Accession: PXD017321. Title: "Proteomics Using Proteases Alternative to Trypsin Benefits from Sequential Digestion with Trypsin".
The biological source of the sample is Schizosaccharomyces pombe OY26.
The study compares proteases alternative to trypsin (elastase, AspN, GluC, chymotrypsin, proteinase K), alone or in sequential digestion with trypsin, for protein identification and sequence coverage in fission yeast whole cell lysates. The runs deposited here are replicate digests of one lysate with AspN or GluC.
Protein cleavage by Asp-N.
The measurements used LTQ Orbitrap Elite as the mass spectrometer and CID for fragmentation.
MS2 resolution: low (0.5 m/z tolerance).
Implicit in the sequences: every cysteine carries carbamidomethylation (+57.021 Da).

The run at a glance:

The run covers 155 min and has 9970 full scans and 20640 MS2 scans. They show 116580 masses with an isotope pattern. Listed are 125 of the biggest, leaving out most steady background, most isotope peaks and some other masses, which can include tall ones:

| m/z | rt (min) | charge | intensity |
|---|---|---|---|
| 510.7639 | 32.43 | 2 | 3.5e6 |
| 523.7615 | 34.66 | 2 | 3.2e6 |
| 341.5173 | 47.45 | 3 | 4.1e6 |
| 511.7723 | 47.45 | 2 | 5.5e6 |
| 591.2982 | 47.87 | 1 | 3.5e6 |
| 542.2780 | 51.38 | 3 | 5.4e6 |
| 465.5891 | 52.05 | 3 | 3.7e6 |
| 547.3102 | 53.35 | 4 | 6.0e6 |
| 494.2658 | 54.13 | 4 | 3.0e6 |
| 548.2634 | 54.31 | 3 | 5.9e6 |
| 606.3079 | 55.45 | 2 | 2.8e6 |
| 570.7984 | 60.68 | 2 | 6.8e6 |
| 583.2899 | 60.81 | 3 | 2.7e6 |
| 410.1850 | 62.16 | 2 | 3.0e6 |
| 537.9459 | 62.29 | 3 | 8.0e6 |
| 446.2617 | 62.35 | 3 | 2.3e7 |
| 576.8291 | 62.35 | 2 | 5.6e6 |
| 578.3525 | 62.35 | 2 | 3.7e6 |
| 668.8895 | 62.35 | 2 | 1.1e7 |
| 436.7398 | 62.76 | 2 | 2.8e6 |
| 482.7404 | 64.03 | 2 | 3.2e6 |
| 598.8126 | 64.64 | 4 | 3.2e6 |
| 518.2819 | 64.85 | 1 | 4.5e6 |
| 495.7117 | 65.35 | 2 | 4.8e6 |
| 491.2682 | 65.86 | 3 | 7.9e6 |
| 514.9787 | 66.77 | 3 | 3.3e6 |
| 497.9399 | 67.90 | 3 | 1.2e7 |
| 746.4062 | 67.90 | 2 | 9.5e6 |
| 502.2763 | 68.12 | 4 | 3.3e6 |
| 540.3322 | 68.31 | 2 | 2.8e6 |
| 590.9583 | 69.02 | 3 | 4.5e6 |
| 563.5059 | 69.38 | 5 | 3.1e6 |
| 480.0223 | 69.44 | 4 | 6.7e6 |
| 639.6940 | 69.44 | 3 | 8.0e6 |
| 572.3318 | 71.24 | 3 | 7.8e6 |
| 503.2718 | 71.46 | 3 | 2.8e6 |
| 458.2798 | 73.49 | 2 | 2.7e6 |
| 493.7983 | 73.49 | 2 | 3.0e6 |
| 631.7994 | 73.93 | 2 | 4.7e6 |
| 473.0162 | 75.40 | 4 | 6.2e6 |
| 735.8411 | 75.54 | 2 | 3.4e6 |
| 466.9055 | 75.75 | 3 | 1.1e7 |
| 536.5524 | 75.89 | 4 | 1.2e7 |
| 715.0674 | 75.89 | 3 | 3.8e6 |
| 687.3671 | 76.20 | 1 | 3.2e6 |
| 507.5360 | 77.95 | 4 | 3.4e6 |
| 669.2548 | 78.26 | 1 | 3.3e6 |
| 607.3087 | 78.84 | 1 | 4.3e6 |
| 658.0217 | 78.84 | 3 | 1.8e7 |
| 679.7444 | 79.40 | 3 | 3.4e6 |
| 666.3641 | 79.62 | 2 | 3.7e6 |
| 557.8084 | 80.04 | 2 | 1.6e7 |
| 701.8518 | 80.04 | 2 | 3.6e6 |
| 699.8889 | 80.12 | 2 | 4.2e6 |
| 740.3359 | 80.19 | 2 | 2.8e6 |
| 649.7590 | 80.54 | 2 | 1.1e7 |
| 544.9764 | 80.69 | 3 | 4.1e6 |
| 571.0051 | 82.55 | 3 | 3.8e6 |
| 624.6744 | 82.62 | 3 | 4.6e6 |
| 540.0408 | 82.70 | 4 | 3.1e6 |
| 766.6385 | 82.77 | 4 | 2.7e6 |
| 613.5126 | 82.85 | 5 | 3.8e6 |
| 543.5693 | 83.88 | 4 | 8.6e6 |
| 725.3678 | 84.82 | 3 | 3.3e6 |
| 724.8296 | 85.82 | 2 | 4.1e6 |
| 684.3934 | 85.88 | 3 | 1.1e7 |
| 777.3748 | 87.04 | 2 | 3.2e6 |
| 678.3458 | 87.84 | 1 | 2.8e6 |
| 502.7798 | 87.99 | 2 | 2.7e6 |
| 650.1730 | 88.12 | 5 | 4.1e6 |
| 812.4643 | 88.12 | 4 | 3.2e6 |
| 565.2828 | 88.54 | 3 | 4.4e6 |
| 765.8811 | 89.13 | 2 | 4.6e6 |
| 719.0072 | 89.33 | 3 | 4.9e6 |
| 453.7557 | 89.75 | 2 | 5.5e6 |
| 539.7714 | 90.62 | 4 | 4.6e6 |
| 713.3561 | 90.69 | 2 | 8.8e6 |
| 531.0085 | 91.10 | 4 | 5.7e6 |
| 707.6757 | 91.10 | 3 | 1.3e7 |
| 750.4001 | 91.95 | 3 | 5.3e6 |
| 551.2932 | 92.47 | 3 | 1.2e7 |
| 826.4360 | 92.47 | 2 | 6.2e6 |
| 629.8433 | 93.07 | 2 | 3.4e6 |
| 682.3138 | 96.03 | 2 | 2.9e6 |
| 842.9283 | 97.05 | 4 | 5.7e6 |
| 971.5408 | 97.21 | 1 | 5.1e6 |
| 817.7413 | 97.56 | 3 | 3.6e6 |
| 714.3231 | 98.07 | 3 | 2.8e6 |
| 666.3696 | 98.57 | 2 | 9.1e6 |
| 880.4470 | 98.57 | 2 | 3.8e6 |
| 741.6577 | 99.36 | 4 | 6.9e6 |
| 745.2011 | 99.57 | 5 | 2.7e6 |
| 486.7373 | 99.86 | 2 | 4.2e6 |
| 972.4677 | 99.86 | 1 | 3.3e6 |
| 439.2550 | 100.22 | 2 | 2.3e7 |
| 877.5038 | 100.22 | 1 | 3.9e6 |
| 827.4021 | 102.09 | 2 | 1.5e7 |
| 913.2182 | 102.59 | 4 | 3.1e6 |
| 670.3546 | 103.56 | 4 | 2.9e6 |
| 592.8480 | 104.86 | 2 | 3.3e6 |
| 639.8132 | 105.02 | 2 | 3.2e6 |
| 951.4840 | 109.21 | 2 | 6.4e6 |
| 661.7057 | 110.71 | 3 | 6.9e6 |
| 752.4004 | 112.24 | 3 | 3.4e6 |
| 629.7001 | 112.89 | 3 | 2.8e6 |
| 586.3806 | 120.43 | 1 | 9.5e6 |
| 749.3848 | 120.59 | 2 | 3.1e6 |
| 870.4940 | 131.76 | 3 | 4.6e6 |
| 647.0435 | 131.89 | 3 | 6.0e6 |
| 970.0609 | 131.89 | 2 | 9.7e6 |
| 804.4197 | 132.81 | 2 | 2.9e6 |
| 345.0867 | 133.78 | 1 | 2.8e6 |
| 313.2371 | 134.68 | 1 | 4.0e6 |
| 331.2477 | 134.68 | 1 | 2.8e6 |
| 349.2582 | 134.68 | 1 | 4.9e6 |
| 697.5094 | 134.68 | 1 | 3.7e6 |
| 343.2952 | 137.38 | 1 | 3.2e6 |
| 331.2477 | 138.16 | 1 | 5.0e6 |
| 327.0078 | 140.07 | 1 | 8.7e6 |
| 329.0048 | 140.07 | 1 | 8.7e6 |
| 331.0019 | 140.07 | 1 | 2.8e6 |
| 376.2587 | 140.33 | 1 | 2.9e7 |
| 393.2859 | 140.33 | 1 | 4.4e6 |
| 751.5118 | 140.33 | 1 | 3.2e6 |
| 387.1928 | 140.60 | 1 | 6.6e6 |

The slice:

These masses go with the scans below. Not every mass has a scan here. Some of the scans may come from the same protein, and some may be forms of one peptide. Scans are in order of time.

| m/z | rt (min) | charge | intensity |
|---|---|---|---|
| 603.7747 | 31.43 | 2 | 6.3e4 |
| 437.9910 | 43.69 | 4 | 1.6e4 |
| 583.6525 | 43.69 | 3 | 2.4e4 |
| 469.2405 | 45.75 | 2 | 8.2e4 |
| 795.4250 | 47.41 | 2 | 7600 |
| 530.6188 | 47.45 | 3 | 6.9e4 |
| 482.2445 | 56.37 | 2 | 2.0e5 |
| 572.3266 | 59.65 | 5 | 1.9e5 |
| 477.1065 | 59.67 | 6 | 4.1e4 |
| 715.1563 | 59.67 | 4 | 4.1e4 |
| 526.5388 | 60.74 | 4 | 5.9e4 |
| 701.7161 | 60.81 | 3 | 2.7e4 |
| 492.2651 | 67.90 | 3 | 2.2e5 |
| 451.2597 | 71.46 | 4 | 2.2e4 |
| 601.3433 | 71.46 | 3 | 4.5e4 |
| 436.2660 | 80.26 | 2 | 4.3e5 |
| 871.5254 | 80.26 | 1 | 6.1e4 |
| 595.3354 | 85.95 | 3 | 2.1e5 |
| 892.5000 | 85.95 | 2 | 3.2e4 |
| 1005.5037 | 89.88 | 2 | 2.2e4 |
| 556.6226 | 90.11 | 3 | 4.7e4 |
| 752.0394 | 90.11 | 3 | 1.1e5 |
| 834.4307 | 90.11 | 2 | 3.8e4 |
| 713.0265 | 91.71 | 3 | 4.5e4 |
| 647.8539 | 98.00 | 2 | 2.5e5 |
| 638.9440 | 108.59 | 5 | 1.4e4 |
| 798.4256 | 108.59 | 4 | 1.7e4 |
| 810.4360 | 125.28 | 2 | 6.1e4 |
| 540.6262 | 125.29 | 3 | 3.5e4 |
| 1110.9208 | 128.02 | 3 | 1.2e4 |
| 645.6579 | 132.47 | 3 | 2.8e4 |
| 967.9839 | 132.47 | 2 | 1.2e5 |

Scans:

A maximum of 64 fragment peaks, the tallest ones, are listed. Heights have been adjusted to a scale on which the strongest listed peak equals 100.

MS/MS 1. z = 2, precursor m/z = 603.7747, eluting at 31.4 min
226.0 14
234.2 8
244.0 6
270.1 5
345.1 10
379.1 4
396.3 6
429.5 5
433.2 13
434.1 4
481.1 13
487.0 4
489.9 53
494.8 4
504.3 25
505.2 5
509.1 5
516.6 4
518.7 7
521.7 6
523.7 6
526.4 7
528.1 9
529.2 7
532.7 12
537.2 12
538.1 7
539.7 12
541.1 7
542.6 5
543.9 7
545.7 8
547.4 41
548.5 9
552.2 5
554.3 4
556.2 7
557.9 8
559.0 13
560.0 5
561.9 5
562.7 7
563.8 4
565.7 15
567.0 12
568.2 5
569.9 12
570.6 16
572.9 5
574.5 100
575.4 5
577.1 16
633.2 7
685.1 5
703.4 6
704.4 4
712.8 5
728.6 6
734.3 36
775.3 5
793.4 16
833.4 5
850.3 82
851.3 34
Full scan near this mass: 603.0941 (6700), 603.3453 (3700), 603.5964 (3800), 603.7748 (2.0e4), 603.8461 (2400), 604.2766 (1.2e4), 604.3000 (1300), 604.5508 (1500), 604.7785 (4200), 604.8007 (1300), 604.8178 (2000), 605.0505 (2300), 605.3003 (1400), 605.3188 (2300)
Best candidate: [Acetyl]-ADKGCEAAQSK
Assignment confidence: 0.99
What each peak is: 850.3 (y8), 489.9 (y9(2+)), 547.4 (y10(2+)), 851.3 (y8 iso1), 504.3 (y5), 793.4 (y7), 433.2 (y4), 345.1 (y3-NH3), 234.2 (y2), 633.2 (y6), 556.2 (b5-H2O), 833.4 (y8-NH3), 505.2 (y5 iso1), 775.3 (y7-H2O), 434.1 (y4 iso1)

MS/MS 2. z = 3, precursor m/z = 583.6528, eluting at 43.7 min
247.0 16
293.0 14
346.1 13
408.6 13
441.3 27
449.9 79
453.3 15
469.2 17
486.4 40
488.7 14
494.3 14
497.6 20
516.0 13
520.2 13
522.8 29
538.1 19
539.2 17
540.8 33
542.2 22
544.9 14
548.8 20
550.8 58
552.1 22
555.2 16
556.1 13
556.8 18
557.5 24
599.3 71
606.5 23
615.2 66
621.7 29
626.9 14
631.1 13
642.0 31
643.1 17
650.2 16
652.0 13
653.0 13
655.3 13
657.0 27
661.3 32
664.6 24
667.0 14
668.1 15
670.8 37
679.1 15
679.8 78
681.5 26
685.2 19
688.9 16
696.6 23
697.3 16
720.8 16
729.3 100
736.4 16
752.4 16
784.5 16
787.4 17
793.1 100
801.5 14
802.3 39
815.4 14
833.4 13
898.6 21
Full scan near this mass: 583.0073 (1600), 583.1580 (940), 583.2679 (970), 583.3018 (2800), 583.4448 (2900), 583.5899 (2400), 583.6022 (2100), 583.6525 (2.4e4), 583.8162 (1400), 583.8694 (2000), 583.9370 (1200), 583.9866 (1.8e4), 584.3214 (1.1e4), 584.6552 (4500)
Best candidate: EYVEKTTPGEKKVLQ
Assignment confidence: 0.99
What each peak is: 793.1 (b14-H2O(2+)), 729.3 (y13(2+)), 449.9 (y8(2+)), 679.8 (y12(2+)), 615.2 (y11(2+) or y5), 550.8 (y10(2+)), 486.4 (y13(3+)), 802.3 (b14(2+)), 540.8 (y14(3+)), 898.6 (y8), 293.0 (b2), 801.5 (y7)

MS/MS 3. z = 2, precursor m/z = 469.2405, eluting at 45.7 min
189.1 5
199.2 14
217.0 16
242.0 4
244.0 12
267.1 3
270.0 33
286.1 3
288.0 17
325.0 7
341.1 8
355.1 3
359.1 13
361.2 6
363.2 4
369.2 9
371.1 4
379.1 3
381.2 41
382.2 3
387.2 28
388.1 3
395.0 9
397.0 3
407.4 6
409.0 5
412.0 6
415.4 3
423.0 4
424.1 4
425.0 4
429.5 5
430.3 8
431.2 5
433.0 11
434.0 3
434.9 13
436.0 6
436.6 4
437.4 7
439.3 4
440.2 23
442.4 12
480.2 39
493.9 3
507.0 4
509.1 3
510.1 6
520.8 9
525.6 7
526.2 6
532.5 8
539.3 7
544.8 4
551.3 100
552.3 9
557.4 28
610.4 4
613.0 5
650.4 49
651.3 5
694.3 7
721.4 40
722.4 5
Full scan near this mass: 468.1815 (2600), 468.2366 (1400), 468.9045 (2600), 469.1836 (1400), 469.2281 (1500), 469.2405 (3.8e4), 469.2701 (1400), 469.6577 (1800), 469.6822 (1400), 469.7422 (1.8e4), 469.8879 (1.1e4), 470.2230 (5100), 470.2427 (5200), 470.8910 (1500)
Best candidate: DTAVAVHPQ
Assignment confidence: 0.99
What each peak is: 551.3 (y5), 650.4 (y6), 381.2 (y3), 721.4 (y7), 480.2 (y4), 270.0 (b3-H2O), 557.4 (b6), 387.2 (b4), 440.2 (b5-H2O), 288.0 (b3), 217.0 (b2), 199.2 (b2-H2O), 359.1 (a4), 244.0 (y2), 552.3 (y5 iso1), 539.3 (b6-H2O), 694.3 (b7), 722.4 (y7 iso1), 651.3 (y6 iso1), 189.1 (a2), 363.2 (y3-H2O), 382.2 (y3 iso1), 388.1 (b4 iso1)

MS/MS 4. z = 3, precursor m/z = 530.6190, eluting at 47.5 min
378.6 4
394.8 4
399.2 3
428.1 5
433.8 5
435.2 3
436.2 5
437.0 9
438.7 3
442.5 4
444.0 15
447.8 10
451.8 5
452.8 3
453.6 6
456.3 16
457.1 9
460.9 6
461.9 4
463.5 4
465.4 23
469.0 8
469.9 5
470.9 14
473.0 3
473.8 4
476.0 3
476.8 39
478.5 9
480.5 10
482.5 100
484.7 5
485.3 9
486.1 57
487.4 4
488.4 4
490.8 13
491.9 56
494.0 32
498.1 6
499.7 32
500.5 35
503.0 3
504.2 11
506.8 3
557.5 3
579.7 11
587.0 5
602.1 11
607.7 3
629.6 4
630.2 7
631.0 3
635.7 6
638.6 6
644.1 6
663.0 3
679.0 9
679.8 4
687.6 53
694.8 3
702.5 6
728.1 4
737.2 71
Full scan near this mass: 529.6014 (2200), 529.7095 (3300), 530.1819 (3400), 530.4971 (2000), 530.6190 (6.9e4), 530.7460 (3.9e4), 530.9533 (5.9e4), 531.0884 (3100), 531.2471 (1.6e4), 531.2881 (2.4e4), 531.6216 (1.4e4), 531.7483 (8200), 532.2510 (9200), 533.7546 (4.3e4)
Best candidate: DAQGRKMSKSLGNVV
Assignment confidence: 0.90
What each peak is: 737.2 (b14(2+)), 491.9 (b14(3+)), 687.6 (b13(2+)), 602.1 (b11(2+))

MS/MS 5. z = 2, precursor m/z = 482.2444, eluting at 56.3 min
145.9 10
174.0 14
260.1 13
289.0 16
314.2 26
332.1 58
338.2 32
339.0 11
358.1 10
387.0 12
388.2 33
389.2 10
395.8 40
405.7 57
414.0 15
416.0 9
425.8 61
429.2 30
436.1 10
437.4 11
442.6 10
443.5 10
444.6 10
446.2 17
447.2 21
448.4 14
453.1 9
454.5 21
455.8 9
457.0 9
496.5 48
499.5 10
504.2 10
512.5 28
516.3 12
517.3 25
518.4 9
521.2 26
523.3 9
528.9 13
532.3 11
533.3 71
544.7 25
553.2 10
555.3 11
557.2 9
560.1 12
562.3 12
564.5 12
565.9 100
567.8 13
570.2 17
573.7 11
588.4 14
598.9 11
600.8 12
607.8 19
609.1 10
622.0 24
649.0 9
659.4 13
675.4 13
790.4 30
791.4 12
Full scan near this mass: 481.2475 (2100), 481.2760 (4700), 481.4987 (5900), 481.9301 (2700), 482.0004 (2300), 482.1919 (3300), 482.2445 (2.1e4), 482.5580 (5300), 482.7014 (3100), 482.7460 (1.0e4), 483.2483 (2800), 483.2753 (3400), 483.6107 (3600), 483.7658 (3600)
Best candidate: [Acetyl]-MDSAEKKL
Assignment confidence: 0.99
What each peak is: 395.8 (y7(2+)), 388.2 (y3), 338.2 (y6(2+)), 790.4 (y7), 517.3 (y4), 289.0 (b2), 174.0 (b1), 588.4 (y5), 675.4 (y6), 260.1 (y2), 791.4 (y7 iso1), 358.1 (b3-H2O), 145.9 (a1), 389.2 (y3 iso1), 518.4 (y4 iso1)

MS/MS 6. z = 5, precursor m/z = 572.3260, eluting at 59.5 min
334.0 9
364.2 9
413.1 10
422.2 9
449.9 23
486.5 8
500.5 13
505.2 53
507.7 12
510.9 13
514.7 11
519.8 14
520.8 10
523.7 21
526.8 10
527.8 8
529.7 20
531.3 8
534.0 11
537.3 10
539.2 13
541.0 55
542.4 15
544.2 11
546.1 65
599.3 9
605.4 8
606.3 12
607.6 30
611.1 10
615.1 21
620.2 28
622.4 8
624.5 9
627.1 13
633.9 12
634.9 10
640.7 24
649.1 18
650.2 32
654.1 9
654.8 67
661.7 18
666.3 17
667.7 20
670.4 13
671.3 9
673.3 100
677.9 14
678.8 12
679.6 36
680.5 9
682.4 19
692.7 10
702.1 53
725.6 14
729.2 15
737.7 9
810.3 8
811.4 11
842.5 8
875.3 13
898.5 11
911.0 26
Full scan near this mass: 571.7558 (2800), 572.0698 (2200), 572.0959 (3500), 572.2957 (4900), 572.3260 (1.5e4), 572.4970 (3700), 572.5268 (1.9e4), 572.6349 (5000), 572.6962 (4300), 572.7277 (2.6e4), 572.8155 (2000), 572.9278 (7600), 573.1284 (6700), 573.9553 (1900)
Relative to scan 2, the neutral mass is about 1108.66 Da heavier. Shared peaks include scan 2's y8, y12(2+), y13(2+) and y14(3+).
Best candidate: DKKAKIASPVAEYVEKTTPGEKKVLQ
Assignment confidence: 0.99
What each peak is: 541.0 (y14(3+)), 679.6 (y12(2+)), 729.2 (y13(2+)), 875.3 (y15(2+)), 898.5 (y8), 842.5 (b8)

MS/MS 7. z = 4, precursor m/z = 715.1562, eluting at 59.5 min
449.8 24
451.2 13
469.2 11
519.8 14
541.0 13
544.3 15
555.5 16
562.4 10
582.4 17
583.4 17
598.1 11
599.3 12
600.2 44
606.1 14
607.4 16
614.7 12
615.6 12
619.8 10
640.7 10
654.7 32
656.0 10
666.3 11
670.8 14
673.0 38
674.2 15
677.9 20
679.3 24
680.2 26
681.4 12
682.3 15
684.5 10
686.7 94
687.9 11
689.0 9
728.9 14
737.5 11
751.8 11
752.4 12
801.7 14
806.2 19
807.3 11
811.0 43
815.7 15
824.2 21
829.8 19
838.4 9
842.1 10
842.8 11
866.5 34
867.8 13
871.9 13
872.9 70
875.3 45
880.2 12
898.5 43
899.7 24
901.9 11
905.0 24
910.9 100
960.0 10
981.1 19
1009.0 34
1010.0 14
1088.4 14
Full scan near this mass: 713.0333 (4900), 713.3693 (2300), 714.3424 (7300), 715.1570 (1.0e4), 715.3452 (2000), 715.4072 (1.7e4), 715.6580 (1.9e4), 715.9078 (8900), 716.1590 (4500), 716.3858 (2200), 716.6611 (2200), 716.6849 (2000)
Same neutral mass as scan 6, at another charge and at about the same time. Shared peaks include that scan's y8, y13(2+) and y15(2+).
Best candidate: DKKAKIASPVAEYVEKTTPGEKKVLQ
Assignment confidence: 0.99
What each peak is: 910.9 (y16(2+)), 686.7 (b19(3+)), 875.3 (y15(2+)), 898.5 (y8), 673.0 (y18(3+)), 1009.0 (y18(2+)), 899.7 (y8 iso1), 555.5 (b11(2+)), 815.7 (b15(2+)), 728.9 (y13(2+)), 801.7 (y7 or y14-H2O(2+)), 737.5 (b7-H2O), 960.0 (y17(2+)), 684.5 (b6)

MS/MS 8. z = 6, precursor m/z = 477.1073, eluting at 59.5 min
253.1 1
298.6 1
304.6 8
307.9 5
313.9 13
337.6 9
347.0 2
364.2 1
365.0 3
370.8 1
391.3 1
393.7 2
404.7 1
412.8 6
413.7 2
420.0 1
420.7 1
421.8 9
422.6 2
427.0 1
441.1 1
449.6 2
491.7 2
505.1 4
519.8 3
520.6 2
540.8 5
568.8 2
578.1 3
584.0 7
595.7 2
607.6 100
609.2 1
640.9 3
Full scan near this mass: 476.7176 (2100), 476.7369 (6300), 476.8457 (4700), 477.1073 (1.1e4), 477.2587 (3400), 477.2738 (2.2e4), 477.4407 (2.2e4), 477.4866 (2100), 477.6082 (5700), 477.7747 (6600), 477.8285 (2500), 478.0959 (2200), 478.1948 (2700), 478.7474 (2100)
Best candidate: DKKAKIASPVAEYVEKTTPGEKKVLQ
Assignment confidence: 0.90
What each peak is: 607.6 (y16(3+)), 421.8 (b8(2+)), 519.8 (b10(2+))

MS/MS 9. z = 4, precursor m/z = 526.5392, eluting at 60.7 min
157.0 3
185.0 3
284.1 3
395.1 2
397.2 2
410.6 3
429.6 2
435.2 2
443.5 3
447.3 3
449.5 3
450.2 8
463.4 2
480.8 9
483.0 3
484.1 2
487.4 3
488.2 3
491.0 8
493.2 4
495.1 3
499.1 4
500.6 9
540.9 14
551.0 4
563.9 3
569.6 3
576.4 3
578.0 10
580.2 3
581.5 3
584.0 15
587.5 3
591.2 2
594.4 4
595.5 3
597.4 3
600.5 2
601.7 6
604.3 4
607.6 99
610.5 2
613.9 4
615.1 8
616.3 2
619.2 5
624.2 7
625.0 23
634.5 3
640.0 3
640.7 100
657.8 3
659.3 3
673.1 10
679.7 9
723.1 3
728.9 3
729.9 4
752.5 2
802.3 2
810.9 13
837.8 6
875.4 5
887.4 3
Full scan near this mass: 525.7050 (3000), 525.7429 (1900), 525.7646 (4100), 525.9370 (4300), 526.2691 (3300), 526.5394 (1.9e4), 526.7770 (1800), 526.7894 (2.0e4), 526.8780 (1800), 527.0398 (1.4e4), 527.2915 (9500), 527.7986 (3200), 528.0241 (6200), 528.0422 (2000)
Best candidate: SPVAEYVEKTTPGEKKVLQ
Assignment confidence: 0.99
What each peak is: 640.7 (y17(3+)), 607.6 (y16(3+)), 584.0 (y15(3+)), 540.9 (y14(3+)), 810.9 (y14(2+)), 673.1 (y18(3+)), 500.6 (y9(2+)), 679.7 (y12(2+)), 185.0 (b2), 487.4 (y4), 284.1 (b3)

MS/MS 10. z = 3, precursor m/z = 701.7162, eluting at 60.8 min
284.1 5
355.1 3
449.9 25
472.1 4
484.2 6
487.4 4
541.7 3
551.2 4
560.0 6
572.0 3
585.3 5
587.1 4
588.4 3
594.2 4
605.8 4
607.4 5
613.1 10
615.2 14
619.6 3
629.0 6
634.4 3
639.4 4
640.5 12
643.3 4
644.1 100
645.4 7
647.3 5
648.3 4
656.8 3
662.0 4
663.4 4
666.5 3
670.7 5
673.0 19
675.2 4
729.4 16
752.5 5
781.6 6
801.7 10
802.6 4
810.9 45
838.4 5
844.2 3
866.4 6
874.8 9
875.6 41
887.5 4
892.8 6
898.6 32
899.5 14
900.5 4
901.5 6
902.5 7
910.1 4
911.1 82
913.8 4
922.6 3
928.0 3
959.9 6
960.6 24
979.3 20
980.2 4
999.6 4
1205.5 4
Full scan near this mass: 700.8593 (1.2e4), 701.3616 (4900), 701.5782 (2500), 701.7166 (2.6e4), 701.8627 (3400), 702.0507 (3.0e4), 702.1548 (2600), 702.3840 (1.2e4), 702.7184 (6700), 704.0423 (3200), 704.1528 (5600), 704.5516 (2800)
The same neutral mass as scan 9, at another charge and at about the same time. Recurring here: that scan's b3, y4, y14(2+), y17(3+) and y18(3+).
Best candidate: SPVAEYVEKTTPGEKKVLQ
Assignment confidence: 0.99
What each peak is: 810.9 (y14(2+)), 898.6 (y8), 449.9 (y8(2+)), 979.3 (b18(2+)), 673.0 (y18(3+)), 615.2 (y11(2+)), 899.5 (y8 iso1), 640.5 (y17(3+)), 801.7 (y7 or y14-H2O(2+)), 874.8 (y15(2+)), 484.2 (b5), 284.1 (b3), 647.3 (b6), 487.4 (y4), 999.6 (y9), 355.1 (b4), 922.6 (b17(2+))

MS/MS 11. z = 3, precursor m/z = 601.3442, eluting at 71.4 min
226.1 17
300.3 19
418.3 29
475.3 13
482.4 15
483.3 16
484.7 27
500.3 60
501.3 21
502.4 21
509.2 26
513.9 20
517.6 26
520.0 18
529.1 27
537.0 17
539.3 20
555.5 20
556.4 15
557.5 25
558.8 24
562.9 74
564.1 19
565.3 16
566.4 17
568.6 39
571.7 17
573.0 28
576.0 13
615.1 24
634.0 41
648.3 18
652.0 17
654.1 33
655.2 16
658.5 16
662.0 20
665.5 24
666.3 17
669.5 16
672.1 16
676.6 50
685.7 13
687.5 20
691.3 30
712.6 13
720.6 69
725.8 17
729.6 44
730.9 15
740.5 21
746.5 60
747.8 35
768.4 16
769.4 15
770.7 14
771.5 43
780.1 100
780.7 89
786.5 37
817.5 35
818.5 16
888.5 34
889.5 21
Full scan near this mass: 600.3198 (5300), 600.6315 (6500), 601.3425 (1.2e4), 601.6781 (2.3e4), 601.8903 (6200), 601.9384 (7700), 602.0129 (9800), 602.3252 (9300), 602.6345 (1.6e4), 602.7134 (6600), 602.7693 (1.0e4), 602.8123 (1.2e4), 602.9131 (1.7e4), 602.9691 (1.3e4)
Best candidate: DKTQTIVKAAFPVERV
Assignment confidence: 0.99
What each peak is: 780.1 (y14(2+)), 746.5 (y6), 729.6 (y13(2+)), 786.5 (b7), 817.5 (y7), 888.5 (y8), 529.1 (b10(2+)), 615.1 (y11(2+)), 665.5 (y12(2+)), 502.4 (y4), 889.5 (y8 iso1), 687.5 (b6), 669.5 (b6-H2O), 818.5 (y7 iso1), 768.4 (b7-H2O)

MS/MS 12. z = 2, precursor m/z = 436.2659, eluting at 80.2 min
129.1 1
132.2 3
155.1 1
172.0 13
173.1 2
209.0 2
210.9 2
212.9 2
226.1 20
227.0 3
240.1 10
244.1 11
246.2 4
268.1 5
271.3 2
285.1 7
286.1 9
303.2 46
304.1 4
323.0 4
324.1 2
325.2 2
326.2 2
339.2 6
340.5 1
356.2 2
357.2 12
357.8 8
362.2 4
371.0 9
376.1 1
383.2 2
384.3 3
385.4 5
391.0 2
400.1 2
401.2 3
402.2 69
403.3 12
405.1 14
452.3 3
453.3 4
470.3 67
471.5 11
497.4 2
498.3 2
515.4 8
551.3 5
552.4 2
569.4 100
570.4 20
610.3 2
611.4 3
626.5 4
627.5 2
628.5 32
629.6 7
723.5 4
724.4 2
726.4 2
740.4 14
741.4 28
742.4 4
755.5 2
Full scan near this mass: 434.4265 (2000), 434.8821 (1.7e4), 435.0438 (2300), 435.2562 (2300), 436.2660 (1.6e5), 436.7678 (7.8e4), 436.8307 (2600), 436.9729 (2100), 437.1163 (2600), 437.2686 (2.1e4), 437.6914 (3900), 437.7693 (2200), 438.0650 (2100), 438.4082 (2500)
Best candidate: DKLLVGNL
Assignment confidence: 0.99
What each peak is: 569.4 (b5), 402.2 (y4), 470.3 (b4), 303.2 (y3), 628.5 (y6), 570.4 (b5 iso1), 226.1 (b2-H2O), 740.4 (b7), 403.3 (y4 iso1), 357.2 (b3), 471.5 (b4 iso1), 244.1 (b2), 371.0 (b7(2+)), 286.1 (y3-NH3), 515.4 (y5), 629.6 (y6 iso1), 339.2 (b3-H2O), 551.3 (b5-H2O), 723.5 (b7-NH3), 246.2 (y2), 453.3 (b4-NH3), 626.5 (b6), 384.3 (y4-H2O), 452.3 (b4-H2O), 132.2 (y1), 611.4 (y6-NH3), 498.3 (y5-NH3), 724.4 (b7-NH3 iso1)

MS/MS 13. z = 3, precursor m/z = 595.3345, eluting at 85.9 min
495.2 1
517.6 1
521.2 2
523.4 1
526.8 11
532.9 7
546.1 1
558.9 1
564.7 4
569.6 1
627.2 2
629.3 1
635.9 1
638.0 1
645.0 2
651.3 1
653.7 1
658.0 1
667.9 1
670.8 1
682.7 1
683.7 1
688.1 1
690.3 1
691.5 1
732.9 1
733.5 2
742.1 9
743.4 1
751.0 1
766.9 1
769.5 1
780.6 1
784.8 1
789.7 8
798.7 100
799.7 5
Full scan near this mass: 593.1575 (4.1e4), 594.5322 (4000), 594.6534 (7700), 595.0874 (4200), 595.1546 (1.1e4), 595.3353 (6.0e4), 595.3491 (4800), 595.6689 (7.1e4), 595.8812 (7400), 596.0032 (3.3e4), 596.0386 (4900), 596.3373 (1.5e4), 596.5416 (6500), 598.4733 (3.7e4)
Best candidate: DERIVIATTRPETLLG
Assignment confidence: 0.90
What each peak is: 798.7 (b14(2+)), 526.8 (b14-H2O(3+)), 742.1 (b13(2+)), 789.7 (b14-H2O(2+)), 532.9 (b14(3+))

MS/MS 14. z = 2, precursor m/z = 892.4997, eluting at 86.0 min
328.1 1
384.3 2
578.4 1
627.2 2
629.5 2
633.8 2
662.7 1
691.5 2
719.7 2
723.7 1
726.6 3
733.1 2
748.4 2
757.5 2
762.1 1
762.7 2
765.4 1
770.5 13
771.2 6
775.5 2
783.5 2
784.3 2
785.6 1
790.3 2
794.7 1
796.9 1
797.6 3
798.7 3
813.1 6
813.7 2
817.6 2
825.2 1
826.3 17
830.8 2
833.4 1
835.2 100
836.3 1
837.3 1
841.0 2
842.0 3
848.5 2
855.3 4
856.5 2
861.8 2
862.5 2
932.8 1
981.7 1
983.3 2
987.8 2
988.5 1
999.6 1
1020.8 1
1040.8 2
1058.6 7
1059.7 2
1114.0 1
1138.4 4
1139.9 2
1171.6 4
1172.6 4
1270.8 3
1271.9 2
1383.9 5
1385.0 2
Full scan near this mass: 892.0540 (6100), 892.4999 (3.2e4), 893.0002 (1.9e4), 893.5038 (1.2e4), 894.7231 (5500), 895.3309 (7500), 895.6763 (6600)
Best candidate: DERIVIATTRPETLLG
Assignment confidence: 0.99
What each peak is: 835.2 (y15(2+)), 826.3 (y15-H2O(2+)), 770.5 (y14(2+)), 1058.6 (y10), 1383.9 (y13), 1171.6 (y11), 726.6 (b6), 797.6 (b7), 1270.8 (y12), 691.5 (b12(2+)), 1040.8 (y10-H2O), 1385.0 (y13 iso1), 987.8 (y9), 1059.7 (y10 iso1), 384.3 (b3-NH3), 1271.9 (y12 iso1)

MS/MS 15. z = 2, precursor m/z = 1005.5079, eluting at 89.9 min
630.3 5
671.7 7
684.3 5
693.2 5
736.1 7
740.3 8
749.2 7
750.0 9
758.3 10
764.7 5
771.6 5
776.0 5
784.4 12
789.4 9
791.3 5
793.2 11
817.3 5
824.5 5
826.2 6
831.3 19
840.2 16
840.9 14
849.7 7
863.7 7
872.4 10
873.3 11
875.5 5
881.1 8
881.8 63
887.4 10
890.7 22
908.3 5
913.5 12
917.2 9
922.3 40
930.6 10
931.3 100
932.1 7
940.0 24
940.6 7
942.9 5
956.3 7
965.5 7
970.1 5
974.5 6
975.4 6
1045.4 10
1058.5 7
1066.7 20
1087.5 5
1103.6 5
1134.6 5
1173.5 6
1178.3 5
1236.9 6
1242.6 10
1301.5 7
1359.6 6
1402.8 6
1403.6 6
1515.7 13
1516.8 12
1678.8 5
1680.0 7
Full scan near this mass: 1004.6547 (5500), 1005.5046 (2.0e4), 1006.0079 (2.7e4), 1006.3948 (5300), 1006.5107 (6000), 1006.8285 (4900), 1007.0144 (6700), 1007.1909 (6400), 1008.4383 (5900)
Best candidate: DGTEVQQESAKQTLYTVL
Assignment confidence: 0.99
What each peak is: 940.0 (b17(2+)), 890.7 (b16(2+)), 840.2 (b15(2+)), 1515.7 (b14), 1516.8 (b14 iso1), 758.3 (b7), 887.4 (b8), 1045.4 (b10), 740.3 (b7-H2O), 1301.5 (b12), 956.3 (b9-H2O), 965.5 (y8), 974.5 (b9), 1173.5 (b11), 1402.8 (b13), 630.3 (b6), 1678.8 (b15)

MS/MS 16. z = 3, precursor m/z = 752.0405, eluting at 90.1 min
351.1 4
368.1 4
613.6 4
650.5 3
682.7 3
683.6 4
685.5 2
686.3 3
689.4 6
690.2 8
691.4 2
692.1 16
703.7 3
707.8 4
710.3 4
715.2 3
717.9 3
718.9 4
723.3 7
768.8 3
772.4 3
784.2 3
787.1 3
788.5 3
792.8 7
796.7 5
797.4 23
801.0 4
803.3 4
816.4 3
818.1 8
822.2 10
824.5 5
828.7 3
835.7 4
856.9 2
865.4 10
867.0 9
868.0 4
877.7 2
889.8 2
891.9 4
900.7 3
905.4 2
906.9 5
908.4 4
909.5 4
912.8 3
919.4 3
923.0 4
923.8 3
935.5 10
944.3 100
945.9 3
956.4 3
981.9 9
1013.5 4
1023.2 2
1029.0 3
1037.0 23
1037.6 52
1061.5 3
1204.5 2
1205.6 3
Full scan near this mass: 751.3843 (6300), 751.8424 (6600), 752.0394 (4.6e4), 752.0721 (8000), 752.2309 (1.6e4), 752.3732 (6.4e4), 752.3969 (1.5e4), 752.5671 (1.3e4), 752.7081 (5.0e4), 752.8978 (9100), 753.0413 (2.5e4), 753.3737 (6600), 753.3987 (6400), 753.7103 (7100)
Best candidate: DLDSPALKSYNPKAVESAWY
Assignment confidence: 0.99
What each peak is: 944.3 (b18(2+)), 1037.0 (b19(2+)), 692.1 (b19(3+)), 865.4 (b16(2+)), 1013.5 (y18(2+)), 368.1 (y2), 828.7 (y14(2+)), 1204.5 (b11)

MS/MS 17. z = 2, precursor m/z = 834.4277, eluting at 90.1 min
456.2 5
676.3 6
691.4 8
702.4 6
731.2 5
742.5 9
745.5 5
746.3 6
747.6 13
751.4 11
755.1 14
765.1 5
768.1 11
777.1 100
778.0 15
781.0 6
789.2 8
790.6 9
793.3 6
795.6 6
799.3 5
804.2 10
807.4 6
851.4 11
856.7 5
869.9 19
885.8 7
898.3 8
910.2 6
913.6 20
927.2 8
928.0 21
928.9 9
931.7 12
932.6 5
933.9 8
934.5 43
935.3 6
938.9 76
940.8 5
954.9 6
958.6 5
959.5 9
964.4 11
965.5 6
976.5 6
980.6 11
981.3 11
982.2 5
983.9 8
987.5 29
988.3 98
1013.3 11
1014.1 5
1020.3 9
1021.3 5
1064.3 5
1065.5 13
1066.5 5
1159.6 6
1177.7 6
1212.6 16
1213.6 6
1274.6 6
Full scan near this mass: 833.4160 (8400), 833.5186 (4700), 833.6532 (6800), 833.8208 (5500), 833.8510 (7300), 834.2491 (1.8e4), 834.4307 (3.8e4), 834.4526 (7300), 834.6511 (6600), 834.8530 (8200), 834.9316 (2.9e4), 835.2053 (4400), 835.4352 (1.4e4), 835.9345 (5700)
Best candidate: DALRFTLCSLTTGGR
Assignment confidence: 0.99
What each peak is: 777.1 (y14(2+)), 1212.6 (y11), 1065.5 (y10), 747.6 (b14(2+)), 768.1 (y14-H2O(2+)), 851.4 (y8), 964.4 (y9), 959.5 (b8-H2O), 691.4 (y7), 1213.6 (y11 iso1), 965.5 (y9 iso1), 1159.6 (b10-H2O), 1177.7 (b10), 1066.5 (y10 iso1), 456.2 (b4), 1064.3 (b9), 799.3 (b7-H2O)

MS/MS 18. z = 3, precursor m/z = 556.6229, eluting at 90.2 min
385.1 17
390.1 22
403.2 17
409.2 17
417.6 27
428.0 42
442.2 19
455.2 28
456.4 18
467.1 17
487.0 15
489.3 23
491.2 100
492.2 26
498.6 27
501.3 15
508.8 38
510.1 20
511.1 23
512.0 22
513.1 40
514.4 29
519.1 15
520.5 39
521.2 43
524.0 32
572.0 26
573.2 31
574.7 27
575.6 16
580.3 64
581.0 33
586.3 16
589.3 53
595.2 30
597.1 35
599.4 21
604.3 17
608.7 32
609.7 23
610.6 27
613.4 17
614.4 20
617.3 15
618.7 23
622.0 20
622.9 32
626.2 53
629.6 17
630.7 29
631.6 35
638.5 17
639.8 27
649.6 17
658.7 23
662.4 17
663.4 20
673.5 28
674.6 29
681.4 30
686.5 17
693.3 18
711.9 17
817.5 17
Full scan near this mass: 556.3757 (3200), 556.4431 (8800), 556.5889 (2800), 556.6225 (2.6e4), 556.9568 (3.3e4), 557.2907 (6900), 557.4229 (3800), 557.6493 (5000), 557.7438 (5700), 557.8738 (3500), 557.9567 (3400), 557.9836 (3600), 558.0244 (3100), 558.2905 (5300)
Best candidate: DALRFTLCSLTTGGR
Assignment confidence: 0.90
What each peak is: 491.2 (y5), 589.3 (b10(2+)), 639.8 (b11(2+)), 492.2 (y5 iso1), 489.3 (b8(2+)), 390.1 (y4), 817.5 (b7), 604.3 (y6), 586.3 (b5-NH3 or y6-H2O)

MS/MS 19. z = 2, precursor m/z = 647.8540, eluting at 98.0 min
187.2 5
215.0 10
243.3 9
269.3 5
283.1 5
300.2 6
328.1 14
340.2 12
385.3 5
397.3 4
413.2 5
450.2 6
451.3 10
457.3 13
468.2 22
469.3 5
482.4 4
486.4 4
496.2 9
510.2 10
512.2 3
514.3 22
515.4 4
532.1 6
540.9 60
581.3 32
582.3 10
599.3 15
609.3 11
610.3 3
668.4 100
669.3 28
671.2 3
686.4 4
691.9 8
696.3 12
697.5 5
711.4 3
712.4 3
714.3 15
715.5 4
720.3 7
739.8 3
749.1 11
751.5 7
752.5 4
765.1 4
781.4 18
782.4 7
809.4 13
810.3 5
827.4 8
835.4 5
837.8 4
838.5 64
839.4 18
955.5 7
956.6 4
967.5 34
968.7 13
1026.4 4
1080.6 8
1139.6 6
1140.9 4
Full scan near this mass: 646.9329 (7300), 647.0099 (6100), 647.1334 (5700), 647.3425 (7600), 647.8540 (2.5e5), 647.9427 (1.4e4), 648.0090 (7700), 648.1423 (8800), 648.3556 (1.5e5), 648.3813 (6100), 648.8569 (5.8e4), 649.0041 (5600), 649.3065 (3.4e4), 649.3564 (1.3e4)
Best candidate: DVIEGISLQALH
Assignment confidence: 0.99
What each peak is: 668.4 (y6), 838.5 (y8), 540.9 (y10(2+)), 967.5 (y9), 581.3 (y5), 669.3 (y6 iso1), 468.2 (y4), 514.3 (b5), 781.4 (y7), 839.4 (y8 iso1), 599.3 (a6), 714.3 (b7), 328.1 (b3), 457.3 (b4), 809.4 (b8-H2O), 968.7 (y9 iso1), 696.3 (b7-H2O), 340.2 (y3), 609.3 (b6-H2O), 215.0 (b2), 451.3 (y4-NH3), 582.3 (y5 iso1), 496.2 (b5-H2O), 827.4 (b8), 1080.6 (y10), 955.5 (b9), 782.4 (y7 iso1), 300.2 (a3), 450.2 (y4-H2O), 1139.6 (b11), 810.3 (b8-H2O iso1), 469.3 (y4 iso1), 187.2 (a2), 269.3 (y2), 1026.4 (b10), 956.6 (b9 iso1), 515.4 (b5 iso1), 686.4 (a7), 486.4 (a5), 715.5 (b7 iso1), 610.3 (b6-H2O iso1)

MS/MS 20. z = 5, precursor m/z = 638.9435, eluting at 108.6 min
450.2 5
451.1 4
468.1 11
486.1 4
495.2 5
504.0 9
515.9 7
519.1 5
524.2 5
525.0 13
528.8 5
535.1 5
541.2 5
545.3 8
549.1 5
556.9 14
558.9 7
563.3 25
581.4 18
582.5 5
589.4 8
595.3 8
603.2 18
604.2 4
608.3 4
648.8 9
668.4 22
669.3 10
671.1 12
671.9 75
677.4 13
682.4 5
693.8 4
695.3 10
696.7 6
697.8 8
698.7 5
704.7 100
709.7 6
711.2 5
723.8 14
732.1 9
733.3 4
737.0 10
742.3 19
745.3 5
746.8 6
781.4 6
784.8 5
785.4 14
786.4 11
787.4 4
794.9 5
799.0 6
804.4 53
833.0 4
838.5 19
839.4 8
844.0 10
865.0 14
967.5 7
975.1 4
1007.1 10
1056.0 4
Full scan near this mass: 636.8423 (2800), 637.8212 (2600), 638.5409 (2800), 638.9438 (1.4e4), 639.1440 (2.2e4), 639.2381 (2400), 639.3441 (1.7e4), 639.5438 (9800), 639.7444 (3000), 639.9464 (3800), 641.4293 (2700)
Against scan 19, this peptide measures about 1895.99 Da heavier. Shared peaks include that scan's y4, y5, y6, y7, y8 and y9.
Best candidate: DAQGRKMSKSLGNVVDPIDVIEGISLQALH
Assignment confidence: 0.99
What each peak is: 704.7 (b20(3+) or y13(2+)), 804.4 (b23(3+)), 563.3 (y5-H2O or b16(3+)), 668.4 (y6), 742.3 (b21(3+)), 838.5 (y8), 581.4 (y5), 468.1 (y4), 669.3 (y6 iso1), 844.0 (b16(2+)), 737.0 (b14(2+)), 545.3 (b10(2+)), 839.4 (y8 iso1), 967.5 (y9), 781.4 (y7), 582.5 (y5 iso1), 1056.0 (b20(2+))

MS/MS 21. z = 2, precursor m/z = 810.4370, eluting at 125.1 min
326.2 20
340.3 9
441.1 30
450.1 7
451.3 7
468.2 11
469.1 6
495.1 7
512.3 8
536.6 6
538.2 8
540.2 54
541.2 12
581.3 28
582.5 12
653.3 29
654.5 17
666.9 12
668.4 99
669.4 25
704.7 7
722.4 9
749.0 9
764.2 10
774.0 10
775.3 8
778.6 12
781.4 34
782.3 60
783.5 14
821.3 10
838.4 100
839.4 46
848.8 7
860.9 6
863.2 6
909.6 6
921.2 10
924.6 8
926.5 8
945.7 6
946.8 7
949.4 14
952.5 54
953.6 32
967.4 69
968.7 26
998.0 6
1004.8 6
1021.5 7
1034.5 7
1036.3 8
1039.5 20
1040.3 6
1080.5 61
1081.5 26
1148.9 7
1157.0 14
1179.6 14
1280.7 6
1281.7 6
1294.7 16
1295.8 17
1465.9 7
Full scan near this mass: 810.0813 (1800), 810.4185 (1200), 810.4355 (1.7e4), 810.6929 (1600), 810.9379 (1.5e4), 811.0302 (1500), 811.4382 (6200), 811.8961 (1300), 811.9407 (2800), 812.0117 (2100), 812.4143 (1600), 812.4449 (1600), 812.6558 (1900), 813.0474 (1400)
Against scan 19, this peptide measures about 325.17 Da heavier. The peaks in common include that scan's y3, y4, y5, y6, y7, y8, y9 and y10. Moved by the same mass: that scan's b2 to 540.2 (b5 here), b3 to 653.3 (b6 here), b4 to 782.3 (b7 here), b7 to 1039.5 (b10 here), b9 to 1280.7 (b12 here).
Best candidate: DPIDVIEGISLQALH
Assignment confidence: 0.99
What each peak is: 838.4 (y8), 668.4 (y6), 967.4 (y9), 1080.5 (y10), 782.3 (b7), 952.5 (b9), 540.2 (b5), 781.4 (y7), 953.6 (b9 iso1), 441.1 (b4), 653.3 (b6), 581.3 (y5), 1081.5 (y10 iso1), 669.4 (y6 iso1), 326.2 (b3), 1039.5 (b10), 1295.8 (y12 iso1), 1294.7 (y12), 1179.6 (y11), 949.4 (y9-H2O), 783.5 (b7 iso1), 541.2 (b5 iso1), 582.5 (y5 iso1), 468.2 (y4), 821.3 (b8-H2O), 340.3 (y3), 512.3 (a5), 451.3 (y4-NH3), 1021.5 (b10-H2O), 1040.3 (b10 iso1), 1280.7 (b12), 1281.7 (b12 iso1)

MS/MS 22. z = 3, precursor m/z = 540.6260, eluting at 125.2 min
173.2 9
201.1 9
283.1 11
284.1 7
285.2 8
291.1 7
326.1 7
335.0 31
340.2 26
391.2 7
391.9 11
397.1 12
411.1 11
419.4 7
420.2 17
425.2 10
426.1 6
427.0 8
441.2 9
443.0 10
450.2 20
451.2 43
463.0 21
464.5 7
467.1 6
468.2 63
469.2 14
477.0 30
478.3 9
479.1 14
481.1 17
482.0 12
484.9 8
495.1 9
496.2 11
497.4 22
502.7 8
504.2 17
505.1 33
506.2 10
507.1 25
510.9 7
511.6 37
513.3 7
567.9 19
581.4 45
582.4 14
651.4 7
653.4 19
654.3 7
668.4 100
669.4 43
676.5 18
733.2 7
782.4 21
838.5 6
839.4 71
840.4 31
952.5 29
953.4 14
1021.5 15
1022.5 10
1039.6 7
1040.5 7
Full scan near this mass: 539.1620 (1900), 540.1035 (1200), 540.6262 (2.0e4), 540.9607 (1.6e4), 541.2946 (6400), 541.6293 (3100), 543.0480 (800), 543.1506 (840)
The same neutral mass as scan 21, at another charge and at about the same time. Shared peaks include that scan's b7, b9, b10, y3, y4, y5, y6 and y8.
Best candidate: DPIDVIEGISLQALH
Assignment confidence: 0.99
What each peak is: 668.4 (y6), 839.4 (b8), 468.2 (y4), 581.4 (y5), 451.2 (y4-NH3), 669.4 (y6 iso1), 840.4 (b8 iso1), 335.0 (y6(2+)), 477.0 (b9(2+)), 952.5 (b9), 340.2 (y3), 782.4 (b7), 450.2 (y4-H2O), 653.4 (b6), 567.9 (b11-H2O(2+)), 676.5 (b13(2+)), 420.2 (b8(2+) or y8(2+)), 1021.5 (b10-H2O), 469.2 (y4 iso1), 582.4 (y5 iso1), 953.4 (b9 iso1), 391.9 (b7(2+)), 1022.5 (b10-H2O iso1), 441.2 (b4), 654.3 (b6 iso1), 291.1 (y5(2+)), 1039.6 (b10), 733.2 (b14(2+)), 326.1 (b3), 391.2 (y7(2+)), 651.4 (y6-NH3), 838.5 (y8)

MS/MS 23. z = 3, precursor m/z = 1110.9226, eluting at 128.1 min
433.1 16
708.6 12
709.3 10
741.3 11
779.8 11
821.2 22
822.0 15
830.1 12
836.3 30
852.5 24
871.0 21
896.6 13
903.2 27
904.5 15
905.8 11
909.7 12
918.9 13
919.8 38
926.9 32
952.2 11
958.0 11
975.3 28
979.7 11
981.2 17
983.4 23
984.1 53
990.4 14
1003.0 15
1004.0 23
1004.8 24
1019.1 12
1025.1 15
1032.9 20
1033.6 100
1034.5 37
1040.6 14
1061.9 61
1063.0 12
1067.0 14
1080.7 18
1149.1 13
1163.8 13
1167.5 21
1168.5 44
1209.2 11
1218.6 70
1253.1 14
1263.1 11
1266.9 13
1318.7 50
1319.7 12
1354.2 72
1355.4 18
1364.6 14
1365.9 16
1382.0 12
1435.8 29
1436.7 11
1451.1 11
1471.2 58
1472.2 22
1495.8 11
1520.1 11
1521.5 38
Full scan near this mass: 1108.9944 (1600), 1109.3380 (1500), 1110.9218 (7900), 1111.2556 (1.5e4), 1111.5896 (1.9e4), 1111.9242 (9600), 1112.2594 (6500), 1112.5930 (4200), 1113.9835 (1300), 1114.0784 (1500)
Best candidate: DVPGRTLLKVPGYDEPVEVGVLTSIAYAVEGS
Assignment confidence: 0.90
What each peak is: 1354.2 (b26(2+)), 1218.6 (b23(2+)), 1061.9 (b20(2+)), 1471.2 (b28(2+)), 1318.7 (b25(2+)), 852.5 (b8), 983.4 (b18(2+)), 821.2 (b15(2+)), 1032.9 (b19(2+)), 981.2 (b28(3+)), 1365.9 (y14), 918.9 (b17(2+)), 741.3 (b21(3+)), 1209.2 (b23-H2O(2+))

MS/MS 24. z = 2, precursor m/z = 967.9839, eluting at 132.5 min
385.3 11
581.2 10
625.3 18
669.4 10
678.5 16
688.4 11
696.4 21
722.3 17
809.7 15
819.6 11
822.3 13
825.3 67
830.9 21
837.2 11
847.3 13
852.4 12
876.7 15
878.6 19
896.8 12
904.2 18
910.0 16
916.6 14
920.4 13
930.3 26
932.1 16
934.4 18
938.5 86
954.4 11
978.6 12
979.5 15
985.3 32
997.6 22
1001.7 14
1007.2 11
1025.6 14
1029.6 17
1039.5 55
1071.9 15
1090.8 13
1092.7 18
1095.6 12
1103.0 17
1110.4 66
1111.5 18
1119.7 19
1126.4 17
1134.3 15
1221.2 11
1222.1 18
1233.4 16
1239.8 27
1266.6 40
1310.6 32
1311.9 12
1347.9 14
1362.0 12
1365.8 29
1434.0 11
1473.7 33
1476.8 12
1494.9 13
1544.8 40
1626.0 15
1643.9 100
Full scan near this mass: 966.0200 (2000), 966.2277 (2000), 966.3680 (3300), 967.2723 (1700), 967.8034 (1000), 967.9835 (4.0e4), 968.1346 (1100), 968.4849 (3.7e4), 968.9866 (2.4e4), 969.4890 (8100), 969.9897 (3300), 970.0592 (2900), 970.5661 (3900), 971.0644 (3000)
Best candidate: DEPVEVGVLTSIAYAVEGS
Assignment confidence: 0.99
What each peak is: 1643.9 (b16), 938.5 (b9), 825.3 (b8), 1110.4 (y11), 1039.5 (b10), 1544.8 (b15), 1266.6 (y13), 1473.7 (b14), 1310.6 (b13), 1365.8 (y14), 1239.8 (b12), 997.6 (y10), 696.4 (y7), 625.3 (y6), 1111.5 (y11 iso1), 1126.4 (b11), 979.5 (y10-H2O), 1494.9 (y15), 920.4 (b9-H2O), 1476.8 (y15-H2O), 669.4 (b6)

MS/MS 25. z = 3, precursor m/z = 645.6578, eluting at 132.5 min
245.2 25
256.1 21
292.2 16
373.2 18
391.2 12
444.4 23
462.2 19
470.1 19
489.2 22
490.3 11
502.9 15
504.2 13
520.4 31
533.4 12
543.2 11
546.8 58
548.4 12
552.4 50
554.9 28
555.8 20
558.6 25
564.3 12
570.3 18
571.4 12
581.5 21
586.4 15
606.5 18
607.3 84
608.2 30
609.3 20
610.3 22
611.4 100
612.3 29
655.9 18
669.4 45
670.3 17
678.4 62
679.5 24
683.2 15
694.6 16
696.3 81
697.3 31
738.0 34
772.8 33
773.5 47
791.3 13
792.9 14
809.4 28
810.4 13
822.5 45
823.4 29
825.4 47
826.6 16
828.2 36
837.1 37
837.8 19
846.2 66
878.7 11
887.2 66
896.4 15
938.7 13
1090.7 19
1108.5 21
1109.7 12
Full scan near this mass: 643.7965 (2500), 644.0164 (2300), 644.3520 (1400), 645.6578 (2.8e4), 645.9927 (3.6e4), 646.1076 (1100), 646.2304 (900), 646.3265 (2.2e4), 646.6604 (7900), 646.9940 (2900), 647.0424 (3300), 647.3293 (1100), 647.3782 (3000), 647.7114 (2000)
The same neutral mass as scan 24, in a different charge state and at about the same time. The peaks in common include scan 24's b6, b8 and y7.
Best candidate: DEPVEVGVLTSIAYAVEGS
Assignment confidence: 0.99
What each peak is: 611.4 (b12-H2O(2+)), 696.3 (y7), 887.2 (b17(2+)), 825.4 (b8), 822.5 (b16(2+)), 669.4 (b6), 772.8 (b15(2+)), 520.4 (b10(2+)), 697.3 (y7 iso1), 809.4 (y8), 554.9 (b11-H2O(2+)), 245.2 (b2), 470.1 (b9(2+)), 462.2 (y5), 373.2 (y4-H2O), 570.3 (b5), 655.9 (b13(2+)), 670.3 (b6 iso1), 292.2 (y3), 826.6 (b8 iso1), 896.4 (y9), 810.4 (y8 iso1), 391.2 (y4)

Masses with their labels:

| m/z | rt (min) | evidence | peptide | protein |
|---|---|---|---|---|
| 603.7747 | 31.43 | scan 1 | [Acetyl]-ADKGCEAAQSK | vas2 |
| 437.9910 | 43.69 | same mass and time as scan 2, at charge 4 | EYVEKTTPGEKKVLQ | vas2 |
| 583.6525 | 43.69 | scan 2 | EYVEKTTPGEKKVLQ | vas2 |
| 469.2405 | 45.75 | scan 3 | DTAVAVHPQ | vas2 |
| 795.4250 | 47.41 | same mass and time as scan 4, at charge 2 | DAQGRKMSKSLGNVV | vas2 |
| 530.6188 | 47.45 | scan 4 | DAQGRKMSKSLGNVV | vas2 |
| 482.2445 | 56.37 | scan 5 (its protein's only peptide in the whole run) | [Acetyl]-MDSAEKKL | rki1 (rests on one peptide) |
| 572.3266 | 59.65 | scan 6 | DKKAKIASPVAEYVEKTTPGEKKVLQ | vas2 |
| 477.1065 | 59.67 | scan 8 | DKKAKIASPVAEYVEKTTPGEKKVLQ | vas2 |
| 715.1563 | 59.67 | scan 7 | DKKAKIASPVAEYVEKTTPGEKKVLQ | vas2 |
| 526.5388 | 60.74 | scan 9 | SPVAEYVEKTTPGEKKVLQ | vas2 |
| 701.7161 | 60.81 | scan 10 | SPVAEYVEKTTPGEKKVLQ | vas2 |
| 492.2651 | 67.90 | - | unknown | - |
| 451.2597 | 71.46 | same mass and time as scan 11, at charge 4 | DKTQTIVKAAFPVERV | vas2 |
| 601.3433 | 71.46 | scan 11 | DKTQTIVKAAFPVERV | vas2 |
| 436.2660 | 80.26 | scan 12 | DKLLVGNL | vas2 |
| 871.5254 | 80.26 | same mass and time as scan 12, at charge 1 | DKLLVGNL | vas2 |
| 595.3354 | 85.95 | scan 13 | DERIVIATTRPETLLG | vas2 |
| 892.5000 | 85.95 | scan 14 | DERIVIATTRPETLLG | vas2 |
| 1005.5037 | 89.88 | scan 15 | DGTEVQQESAKQTLYTVL | vas2 |
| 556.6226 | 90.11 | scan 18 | DALRFTLCSLTTGGR | vas2 |
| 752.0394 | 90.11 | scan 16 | DLDSPALKSYNPKAVESAWY | vas2 |
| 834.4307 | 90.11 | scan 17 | DALRFTLCSLTTGGR | vas2 |
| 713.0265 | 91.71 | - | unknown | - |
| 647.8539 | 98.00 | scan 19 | DVIEGISLQALH | vas2 |
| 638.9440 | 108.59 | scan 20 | DAQGRKMSKSLGNVVDPIDVIEGISLQALH | vas2 |
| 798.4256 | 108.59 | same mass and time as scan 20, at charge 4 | DAQGRKMSKSLGNVVDPIDVIEGISLQALH | vas2 |
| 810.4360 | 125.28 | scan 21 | DPIDVIEGISLQALH | vas2 |
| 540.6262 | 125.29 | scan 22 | DPIDVIEGISLQALH | vas2 |
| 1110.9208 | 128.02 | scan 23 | DVPGRTLLKVPGYDEPVEVGVLTSIAYAVEGS | vas2 |
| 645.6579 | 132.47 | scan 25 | DEPVEVGVLTSIAYAVEGS | vas2 |
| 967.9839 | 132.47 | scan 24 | DEPVEVGVLTSIAYAVEGS | vas2 |

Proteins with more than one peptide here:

- Scans 1, 2, 3, 4, 6, 7, 8, 9, 10, 11, 12, 13, 14, 15, 16, 17, 18, 19, 20, 21, 22, 23, 24 and 25: 17 peptides of Valine--tRNA ligase (vas2, O75005). These scans cover residues 2-12, 62-107, 289-345, 647-684, 710-724, 826-843 and 871-886 of its 980 residues.